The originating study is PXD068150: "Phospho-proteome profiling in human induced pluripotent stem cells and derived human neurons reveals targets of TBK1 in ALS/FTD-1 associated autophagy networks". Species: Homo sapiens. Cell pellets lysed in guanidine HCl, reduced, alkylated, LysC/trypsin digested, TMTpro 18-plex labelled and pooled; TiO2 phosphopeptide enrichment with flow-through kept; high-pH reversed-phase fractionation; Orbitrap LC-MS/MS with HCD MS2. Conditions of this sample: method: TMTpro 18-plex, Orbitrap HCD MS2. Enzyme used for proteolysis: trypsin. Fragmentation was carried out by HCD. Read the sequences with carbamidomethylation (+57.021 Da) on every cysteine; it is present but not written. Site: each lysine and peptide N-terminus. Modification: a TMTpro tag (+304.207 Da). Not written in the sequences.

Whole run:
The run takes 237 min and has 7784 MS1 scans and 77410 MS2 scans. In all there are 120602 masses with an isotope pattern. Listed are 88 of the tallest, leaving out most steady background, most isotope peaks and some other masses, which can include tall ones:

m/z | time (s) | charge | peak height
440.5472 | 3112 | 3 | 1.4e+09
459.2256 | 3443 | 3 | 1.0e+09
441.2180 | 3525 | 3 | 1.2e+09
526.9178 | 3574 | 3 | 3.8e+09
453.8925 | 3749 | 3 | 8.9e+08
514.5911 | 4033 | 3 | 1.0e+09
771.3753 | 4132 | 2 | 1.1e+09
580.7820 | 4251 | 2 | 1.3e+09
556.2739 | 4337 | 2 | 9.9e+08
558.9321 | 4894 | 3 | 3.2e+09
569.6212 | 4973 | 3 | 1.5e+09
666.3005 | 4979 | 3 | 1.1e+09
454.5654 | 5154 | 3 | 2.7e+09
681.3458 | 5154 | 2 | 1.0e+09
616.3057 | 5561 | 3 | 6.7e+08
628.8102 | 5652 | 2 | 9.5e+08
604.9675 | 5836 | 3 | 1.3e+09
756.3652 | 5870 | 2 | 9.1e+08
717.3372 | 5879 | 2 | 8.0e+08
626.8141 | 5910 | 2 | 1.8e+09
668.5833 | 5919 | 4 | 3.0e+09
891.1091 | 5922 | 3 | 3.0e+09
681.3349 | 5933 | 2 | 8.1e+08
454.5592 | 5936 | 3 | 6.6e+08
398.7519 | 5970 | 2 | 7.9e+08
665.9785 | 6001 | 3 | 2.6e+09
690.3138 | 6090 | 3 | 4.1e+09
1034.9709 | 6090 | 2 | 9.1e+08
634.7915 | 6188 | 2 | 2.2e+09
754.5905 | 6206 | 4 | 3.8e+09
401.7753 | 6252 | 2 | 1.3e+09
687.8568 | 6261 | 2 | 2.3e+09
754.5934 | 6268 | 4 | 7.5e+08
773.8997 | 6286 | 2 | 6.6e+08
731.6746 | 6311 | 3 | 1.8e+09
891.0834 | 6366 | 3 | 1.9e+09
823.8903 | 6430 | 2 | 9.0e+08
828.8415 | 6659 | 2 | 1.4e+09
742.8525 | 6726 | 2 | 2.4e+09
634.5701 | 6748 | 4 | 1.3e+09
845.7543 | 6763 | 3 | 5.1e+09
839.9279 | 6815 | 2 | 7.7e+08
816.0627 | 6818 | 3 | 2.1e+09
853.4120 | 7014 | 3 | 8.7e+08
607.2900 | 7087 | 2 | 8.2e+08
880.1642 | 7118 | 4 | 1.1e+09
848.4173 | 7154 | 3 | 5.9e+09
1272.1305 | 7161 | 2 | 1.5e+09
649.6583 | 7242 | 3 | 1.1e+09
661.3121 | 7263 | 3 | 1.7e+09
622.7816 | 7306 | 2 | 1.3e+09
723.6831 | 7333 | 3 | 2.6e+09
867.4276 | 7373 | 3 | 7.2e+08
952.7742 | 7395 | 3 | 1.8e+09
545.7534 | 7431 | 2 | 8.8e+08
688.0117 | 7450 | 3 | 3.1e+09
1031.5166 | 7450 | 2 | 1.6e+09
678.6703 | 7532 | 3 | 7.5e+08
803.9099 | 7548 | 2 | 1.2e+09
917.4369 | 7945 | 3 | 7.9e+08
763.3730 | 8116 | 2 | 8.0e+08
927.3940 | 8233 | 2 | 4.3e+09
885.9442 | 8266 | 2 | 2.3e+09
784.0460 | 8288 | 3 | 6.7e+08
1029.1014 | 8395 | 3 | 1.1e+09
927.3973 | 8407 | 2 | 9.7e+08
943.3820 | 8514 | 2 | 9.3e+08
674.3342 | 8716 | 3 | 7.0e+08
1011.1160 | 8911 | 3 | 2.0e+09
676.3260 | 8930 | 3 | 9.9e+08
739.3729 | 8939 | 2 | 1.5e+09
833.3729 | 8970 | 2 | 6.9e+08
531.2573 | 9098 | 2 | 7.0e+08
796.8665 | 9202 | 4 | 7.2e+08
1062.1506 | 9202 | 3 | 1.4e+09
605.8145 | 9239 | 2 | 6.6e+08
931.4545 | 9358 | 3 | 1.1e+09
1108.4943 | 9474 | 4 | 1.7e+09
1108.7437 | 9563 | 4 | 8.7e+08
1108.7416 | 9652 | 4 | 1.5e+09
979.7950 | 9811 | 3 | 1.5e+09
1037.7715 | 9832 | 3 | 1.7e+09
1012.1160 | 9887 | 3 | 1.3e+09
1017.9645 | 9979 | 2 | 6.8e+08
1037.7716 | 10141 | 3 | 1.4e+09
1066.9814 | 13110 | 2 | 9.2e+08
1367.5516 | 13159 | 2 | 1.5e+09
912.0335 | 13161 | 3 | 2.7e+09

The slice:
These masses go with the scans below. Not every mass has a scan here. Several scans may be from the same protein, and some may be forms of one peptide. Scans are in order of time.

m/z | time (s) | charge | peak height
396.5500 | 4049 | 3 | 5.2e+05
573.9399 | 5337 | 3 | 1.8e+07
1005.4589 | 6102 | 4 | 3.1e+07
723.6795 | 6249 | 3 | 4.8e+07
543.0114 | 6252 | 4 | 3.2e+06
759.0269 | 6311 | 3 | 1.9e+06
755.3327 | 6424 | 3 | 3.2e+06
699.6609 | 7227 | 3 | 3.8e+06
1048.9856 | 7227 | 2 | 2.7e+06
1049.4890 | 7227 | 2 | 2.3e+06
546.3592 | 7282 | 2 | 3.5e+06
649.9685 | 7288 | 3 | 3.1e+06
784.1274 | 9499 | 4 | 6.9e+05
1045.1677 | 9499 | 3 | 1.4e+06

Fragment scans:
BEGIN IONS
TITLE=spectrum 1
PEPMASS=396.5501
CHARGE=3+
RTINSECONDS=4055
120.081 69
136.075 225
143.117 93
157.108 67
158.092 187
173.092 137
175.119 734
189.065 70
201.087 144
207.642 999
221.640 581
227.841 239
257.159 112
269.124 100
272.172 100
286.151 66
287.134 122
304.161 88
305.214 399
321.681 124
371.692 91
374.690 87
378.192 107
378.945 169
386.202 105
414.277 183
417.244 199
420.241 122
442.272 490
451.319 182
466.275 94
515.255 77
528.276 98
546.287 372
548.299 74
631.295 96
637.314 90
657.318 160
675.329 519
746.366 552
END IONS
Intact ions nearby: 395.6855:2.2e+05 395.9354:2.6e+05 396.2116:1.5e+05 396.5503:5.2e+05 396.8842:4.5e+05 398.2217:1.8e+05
Peptide candidates:
- HAEELER (prob. 99%)
Protein: Signal recognition particle subunit SRP68 (SRP68, Q9UHB9)
Fragment annotation: 157.108: y1-H2O, 158.092: y1-NH3, 173.092: int(AE-CO), 175.119: y1, 201.087: int(AE), 221.640: b1²⁺, 257.159: b2²⁺, 286.151: y2-H2O, 287.134: y2-NH3, 304.161: y2, 305.214: cleaved tag, 321.681: b3²⁺, 386.202: b4²⁺, 414.277: a1, 417.244: y3, 442.272: b1, 528.276: y4-H2O, 546.287: y4, 657.318: y5-H2O, 675.329: y5, 746.366: y6

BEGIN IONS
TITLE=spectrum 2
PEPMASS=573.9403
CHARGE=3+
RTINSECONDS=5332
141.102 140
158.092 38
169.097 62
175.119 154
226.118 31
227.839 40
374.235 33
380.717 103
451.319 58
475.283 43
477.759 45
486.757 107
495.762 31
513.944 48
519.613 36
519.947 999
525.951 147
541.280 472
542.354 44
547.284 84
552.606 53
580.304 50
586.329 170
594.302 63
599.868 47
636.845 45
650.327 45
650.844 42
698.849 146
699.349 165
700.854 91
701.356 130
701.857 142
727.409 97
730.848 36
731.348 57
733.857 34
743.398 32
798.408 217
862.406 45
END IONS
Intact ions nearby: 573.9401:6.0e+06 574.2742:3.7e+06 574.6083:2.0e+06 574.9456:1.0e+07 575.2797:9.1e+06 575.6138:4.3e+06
Peptide candidates:
- S[Phospho]TERPDTNLM[Oxidation]R (prob. 70%)
- ST[Phospho]ERPDTNLM[Oxidation]R (prob. 25%)
Protein: Regulating synaptic membrane exocytosis protein 2 (RIMS2, Q9UQ26)
Fragment annotation for the leading candidate: 158.092: y1-NH3, 175.119: y1, 380.717: b4-H3PO4²⁺, 475.283: b2-H3PO4, 486.757: b6-H3PO4²⁺, 541.280: precursor-H3PO4³⁺, 552.606: precursor-CH4SO³⁺, 586.329: y5-CH4SO, 594.302: b8-H3PO4²⁺, 650.327: y5, 650.844: b9-H3PO4²⁺, 701.356: y6-CH4SO, 798.408: y7-CH4SO, 862.406: y7

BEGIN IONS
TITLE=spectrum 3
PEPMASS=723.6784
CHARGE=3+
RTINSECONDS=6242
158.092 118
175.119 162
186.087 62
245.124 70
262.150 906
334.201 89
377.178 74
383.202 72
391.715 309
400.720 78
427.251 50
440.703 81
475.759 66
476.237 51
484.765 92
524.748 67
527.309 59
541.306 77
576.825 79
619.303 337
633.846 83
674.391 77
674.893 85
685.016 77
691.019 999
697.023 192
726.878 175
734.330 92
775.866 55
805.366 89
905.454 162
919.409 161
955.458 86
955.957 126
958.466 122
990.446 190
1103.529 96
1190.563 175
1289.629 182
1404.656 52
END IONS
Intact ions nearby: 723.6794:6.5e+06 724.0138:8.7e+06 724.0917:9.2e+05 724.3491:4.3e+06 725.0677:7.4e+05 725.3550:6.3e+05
Peptide candidates:
- RHS[Phospho]DVSLANADLEDSR (prob. 99%)
Protein: Regulating synaptic membrane exocytosis protein 2 (RIMS2, Q9UQ26)
Fragment annotation: 158.092: y1-NH3, 175.119: y1, 186.087: int(AN), 245.124: y2-NH3, 262.150: y2, 334.201: b3-H3PO4²⁺, 377.178: y3, 391.715: b4-H3PO4²⁺, 440.703: b4²⁺, 484.765: b6-H3PO4²⁺, 524.748: b6-H2O²⁺, 541.306: b7-H3PO4²⁺, 576.825: b8-H3PO4²⁺, 619.303: y5, 633.846: b9-H3PO4²⁺, 691.019: precursor-H3PO4³⁺, 726.878: b11-H3PO4²⁺, 734.330: y6, 775.866: b11²⁺, 805.366: y7, 905.454: b14-H3PO4²⁺, 919.409: y8, 990.446: y9, 1103.529: y10, 1190.563: y11, 1289.629: y12, 1404.656: y13

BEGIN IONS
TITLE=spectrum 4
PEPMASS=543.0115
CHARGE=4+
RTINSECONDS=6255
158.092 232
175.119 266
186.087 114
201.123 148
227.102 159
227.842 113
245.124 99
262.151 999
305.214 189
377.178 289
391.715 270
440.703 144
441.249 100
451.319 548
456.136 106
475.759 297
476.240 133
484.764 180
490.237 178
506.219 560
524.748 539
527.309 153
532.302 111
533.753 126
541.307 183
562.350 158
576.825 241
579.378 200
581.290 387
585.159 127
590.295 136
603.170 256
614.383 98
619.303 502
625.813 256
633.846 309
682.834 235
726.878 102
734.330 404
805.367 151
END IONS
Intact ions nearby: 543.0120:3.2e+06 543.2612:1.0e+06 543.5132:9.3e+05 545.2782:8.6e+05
Same neutral mass as scan 3, at another charge and at about the same time. The peaks in common include scan 3's b4²⁺, y1, y2, y3, y5, y6 and y7.
Peptide candidates:
- RHS[Phospho]DVSLANADLEDSR (prob. 99%)
Protein: Regulating synaptic membrane exocytosis protein 2 (RIMS2, Q9UQ26)
Fragment annotation: 158.092: y1-NH3, 175.119: y1, 186.087: int(AN), 201.123: int(SL), 245.124: y2-NH3, 262.151: y2, 305.214: cleaved tag, 377.178: y3, 391.715: b4-H3PO4²⁺, 440.703: b4²⁺, 441.249: b5-H3PO4²⁺, 484.764: b6-H3PO4²⁺, 490.237: b5²⁺, 506.219: y4, 524.748: b6-H2O²⁺, 533.753: b6²⁺, 541.307: b7-H3PO4²⁺, 576.825: b8-H3PO4²⁺, 581.290: b7-H2O²⁺, 590.295: b7²⁺, 619.303: y5, 625.813: b8²⁺, 633.846: b9-H3PO4²⁺, 682.834: b9²⁺, 726.878: b11-H3PO4²⁺, 734.330: y6, 805.367: y7

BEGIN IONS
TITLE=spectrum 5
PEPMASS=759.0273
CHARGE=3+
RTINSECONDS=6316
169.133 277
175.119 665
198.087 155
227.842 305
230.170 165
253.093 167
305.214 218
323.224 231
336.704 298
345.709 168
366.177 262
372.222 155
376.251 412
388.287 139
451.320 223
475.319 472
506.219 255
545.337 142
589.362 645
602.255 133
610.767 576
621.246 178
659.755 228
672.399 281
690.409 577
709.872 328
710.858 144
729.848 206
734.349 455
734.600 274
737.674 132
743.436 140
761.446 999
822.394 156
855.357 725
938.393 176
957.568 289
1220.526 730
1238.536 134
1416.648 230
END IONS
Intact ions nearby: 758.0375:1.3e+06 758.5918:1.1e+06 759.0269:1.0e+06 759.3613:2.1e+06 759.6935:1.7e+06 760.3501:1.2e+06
Peptide candidates:
- AVNTAPVPGQT[Phospho]PHDESDR (prob. 99%)
Protein: Synaptotagmin-7 (SYT7, O43581)
Fragment annotation: 175.119: y1, 253.093: int(HD), 305.214: cleaved tag, 376.251: b1, 475.319: b2, 506.219: y4, 589.362: b3, 610.767: y11-H3PO4²⁺, 621.246: y5, 659.755: y11²⁺, 672.399: b4-H2O, 690.409: b4, 743.436: b5-H2O, 761.446: b5, 855.357: y7, 938.393: y8-H3PO4, 957.568: b7, 1220.526: y11-H3PO4, 1416.648: y13-H3PO4

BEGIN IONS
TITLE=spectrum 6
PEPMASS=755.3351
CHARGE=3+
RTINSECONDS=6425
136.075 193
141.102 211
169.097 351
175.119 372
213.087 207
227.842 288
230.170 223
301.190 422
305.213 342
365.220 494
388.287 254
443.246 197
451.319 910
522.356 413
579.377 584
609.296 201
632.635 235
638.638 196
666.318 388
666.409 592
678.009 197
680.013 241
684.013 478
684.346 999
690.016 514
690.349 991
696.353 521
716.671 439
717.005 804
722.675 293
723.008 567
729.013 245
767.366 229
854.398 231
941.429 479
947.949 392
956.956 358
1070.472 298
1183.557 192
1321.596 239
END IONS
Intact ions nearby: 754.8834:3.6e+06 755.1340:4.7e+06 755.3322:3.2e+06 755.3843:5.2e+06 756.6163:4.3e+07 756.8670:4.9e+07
Peptide candidates:
- RAS[Phospho]QSS[Phospho]LESSTGPSYSR (prob. 70%)
- RAS[Phospho]QS[Phospho]SLESSTGPSYSR (prob. 30%)
Protein: Regulating synaptic membrane exocytosis protein 2 (RIMS2, Q9UQ26)
Fragment annotation for the leading candidate: 136.075: imm. Y, 175.119: y1, 301.190: b3-H3PO4²⁺, 305.213: cleaved tag, 365.220: b4-H3PO4²⁺, 609.296: y5, 666.318: y6, 722.675: precursor-H3PO4³⁺, 723.008: precursor-H3PO4³⁺ isotope, 767.366: y7, 854.398: y8, 941.429: y9, 1070.472: y10, 1183.557: y11

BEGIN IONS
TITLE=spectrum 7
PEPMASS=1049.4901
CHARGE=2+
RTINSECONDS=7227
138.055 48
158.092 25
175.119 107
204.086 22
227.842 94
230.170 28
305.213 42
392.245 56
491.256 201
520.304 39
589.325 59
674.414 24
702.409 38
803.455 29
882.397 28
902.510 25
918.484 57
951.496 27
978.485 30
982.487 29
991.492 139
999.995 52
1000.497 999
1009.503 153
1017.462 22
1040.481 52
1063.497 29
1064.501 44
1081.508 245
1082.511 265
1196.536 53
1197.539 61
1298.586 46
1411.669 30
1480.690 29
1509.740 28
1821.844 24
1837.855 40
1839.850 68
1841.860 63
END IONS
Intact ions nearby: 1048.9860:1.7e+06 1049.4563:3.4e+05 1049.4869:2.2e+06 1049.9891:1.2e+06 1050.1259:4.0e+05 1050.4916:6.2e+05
Peptide candidates:
- SQSLT[Phospho]N[Deamidated]SLSTSDTSQR selected as M+1 (prob. 85%)
Protein: Synapsin-3 (SYN3, O14994)
Fragment annotation: 158.092: y1-NH3, 175.119: y1, 305.213: cleaved tag, 392.245: b1, 491.256: y4, 520.304: b2, 589.325: b3-H2O, 702.409: b4-H2O, 803.455: b5-H3PO4, 918.484: b6-H3PO4, 999.995: precursor-H3PO4²⁺, 1000.497: precursor-H3PO4²⁺ isotope, 1063.497: y10-H2O, 1064.501: y10-H2O isotope, 1081.508: y10, 1082.511: y10 isotope, 1196.536: y11, 1197.539: y11 isotope

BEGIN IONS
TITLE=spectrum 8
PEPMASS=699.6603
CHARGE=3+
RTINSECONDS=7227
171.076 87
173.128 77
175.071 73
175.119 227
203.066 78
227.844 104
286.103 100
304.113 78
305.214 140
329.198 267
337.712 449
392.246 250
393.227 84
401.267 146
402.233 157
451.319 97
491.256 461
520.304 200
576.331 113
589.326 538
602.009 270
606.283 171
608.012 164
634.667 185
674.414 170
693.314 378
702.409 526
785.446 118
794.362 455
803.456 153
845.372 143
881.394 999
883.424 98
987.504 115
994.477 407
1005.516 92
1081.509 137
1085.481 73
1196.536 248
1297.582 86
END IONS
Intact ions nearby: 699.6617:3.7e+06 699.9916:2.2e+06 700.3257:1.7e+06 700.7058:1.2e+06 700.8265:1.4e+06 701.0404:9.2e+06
Peptide candidates:
- SQS[Phospho]LTN[Deamidated]SLSTSDTSQR (prob. 90%)
Protein: Synapsin-3 (SYN3, O14994)
Fragment annotation: 175.071: int(N[Deamidated]S-CO), 175.119: y1, 203.066: int(N[Deamidated]S), 286.103: int(TN[Deamidated]S-H2O), 304.113: int(TN[Deamidated]S), 305.214: cleaved tag, 392.246: b1, 491.256: y4, 520.304: b2, 589.326: b3-H3PO4, 606.283: y5, 693.314: y6, 702.409: b4-H3PO4, 794.362: y7, 803.456: b5-H3PO4, 881.394: y8, 883.424: b5-H2O, 994.477: y9, 1005.516: b7-H3PO4, 1081.509: y10, 1085.481: b7-H2O, 1196.536: y11, 1297.582: y12

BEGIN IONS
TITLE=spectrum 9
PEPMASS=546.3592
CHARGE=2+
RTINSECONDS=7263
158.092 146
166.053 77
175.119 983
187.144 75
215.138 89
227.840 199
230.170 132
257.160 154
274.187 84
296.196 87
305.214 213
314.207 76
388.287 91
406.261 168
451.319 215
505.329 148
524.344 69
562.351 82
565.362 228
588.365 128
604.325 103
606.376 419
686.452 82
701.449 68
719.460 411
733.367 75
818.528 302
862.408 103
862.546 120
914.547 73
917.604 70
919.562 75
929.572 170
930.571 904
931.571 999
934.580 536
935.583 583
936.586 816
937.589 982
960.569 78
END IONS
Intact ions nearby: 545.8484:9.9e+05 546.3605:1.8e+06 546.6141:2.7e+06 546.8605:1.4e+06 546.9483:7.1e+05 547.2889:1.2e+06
Peptide candidates:
- TVTIVVR (prob. 99%)
Protein: T-complex protein 1 subunit delta (CCT4, P50991)
Fragment annotation: 158.092: y1-NH3, 175.119: y1, 257.160: y2-NH3, 274.187: y2, 296.196: int(VTI-H2O), 305.214: cleaved tag, 314.207: int(VTI), 406.261: b1, 505.329: b2, 588.365: b3-H2O, 606.376: b3, 686.452: y6, 701.449: b4-H2O, 719.460: b4, 818.528: b5, 917.604: b6

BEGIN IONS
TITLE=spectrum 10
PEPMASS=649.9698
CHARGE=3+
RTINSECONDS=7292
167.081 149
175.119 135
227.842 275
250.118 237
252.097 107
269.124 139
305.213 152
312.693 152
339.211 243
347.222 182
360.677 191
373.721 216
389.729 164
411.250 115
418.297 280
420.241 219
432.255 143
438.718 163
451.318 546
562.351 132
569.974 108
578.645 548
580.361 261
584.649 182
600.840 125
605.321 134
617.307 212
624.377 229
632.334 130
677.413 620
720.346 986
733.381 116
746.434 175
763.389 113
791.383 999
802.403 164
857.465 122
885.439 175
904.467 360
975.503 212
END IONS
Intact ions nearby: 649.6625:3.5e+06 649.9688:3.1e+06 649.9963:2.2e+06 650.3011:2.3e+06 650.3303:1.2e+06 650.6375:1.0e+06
Peptide candidates:
- LHS[Phospho]PGATS[Phospho]TAELGSR (prob. 95%)
Protein: Centrosome-associated protein CEP250 (CEP250, Q9BV73)
Fragment annotation: 175.119: y1, 305.213: cleaved tag, 312.693: b3-H3PO4²⁺, 389.729: b5-H3PO4²⁺, 418.297: b1, 432.255: y4, 438.718: b5²⁺, 617.307: precursor-H3PO4³⁺, 624.377: b3-H3PO4, 632.334: y6, 733.381: y7, 802.403: y8-H3PO4

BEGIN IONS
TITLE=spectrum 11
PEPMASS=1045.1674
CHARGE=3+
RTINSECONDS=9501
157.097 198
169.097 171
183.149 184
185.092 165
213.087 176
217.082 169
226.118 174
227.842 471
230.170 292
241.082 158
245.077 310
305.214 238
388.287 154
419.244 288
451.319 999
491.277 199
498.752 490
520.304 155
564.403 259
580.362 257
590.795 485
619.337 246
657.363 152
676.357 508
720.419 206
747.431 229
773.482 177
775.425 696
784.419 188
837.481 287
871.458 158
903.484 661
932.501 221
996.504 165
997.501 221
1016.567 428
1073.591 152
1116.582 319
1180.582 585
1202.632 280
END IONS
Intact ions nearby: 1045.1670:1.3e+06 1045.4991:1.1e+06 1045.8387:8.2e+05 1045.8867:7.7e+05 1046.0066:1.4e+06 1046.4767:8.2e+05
Peptide candidates:
- GEQGVQLGEVS[Phospho]GVEAEPSPDGM[Oxidation]EK (prob. 99%)
Protein: Centrosome-associated protein CEP250 (CEP250, Q9BV73)
Fragment annotation: 157.097: int(GV), 185.092: int(PS), 213.087: int(PD), 305.214: cleaved tag, 451.319: y1, 491.277: b2, 498.752: y6²⁺, 580.362: y2, 590.795: y8²⁺, 619.337: b3, 676.357: b4, 720.419: y4-CH4SO, 747.431: a5, 775.425: b5, 784.419: y4, 903.484: b6, 932.501: y6-CH4SO, 996.504: y6, 1016.567: b7, 1073.591: b8, 1116.582: y8-CH4SO, 1180.582: y8, 1202.632: b9

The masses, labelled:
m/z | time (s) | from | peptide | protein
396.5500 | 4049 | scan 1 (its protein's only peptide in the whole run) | HAEELER | SRP68 (rests on one peptide)
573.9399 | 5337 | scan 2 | S[Phospho]TERPDTNLM[Oxidation]R (site uncertain) | RIMS2
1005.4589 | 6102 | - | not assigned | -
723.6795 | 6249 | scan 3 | RHS[Phospho]DVSLANADLEDSR | RIMS2
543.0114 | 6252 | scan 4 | RHS[Phospho]DVSLANADLEDSR | RIMS2
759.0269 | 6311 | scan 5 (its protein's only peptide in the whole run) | AVNTAPVPGQT[Phospho]PHDESDR | SYT7 (rests on one peptide)
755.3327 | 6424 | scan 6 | RAS[Phospho]QSS[Phospho]LESSTGPSYSR (site uncertain) | RIMS2
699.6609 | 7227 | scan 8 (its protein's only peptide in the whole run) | SQS[Phospho]LTN[Deamidated]SLSTSDTSQR | SYN3 (rests on one peptide)
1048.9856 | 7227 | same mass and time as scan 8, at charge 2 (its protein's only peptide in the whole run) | SQS[Phospho]LTN[Deamidated]SLSTSDTSQR | SYN3 (rests on one peptide)
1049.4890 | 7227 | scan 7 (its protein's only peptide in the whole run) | SQSLT[Phospho]N[Deamidated]SLSTSDTSQR selected as M+1 | SYN3 (rests on one peptide)
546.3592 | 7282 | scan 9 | TVTIVVR | CCT4
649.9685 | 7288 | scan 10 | LHS[Phospho]PGATS[Phospho]TAELGSR | CEP250
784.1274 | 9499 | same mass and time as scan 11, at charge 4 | GEQGVQLGEVS[Phospho]GVEAEPSPDGM[Oxidation]EK | CEP250
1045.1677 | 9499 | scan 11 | GEQGVQLGEVS[Phospho]GVEAEPSPDGM[Oxidation]EK | CEP250

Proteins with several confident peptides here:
- Scans 2, 3, 4 and 6: 3 peptides of Regulating synaptic membrane exocytosis protein 2 (RIMS2, Q9UQ26). These scans cover residues 398-413, 1108-1118 and 1394-1410 of its 1411 residues.
- Scans 10 and 11: 2 peptides of Centrosome-associated protein CEP250 (CEP250, Q9BV73). These scans cover residues 2227-2265 of its 2442 residues.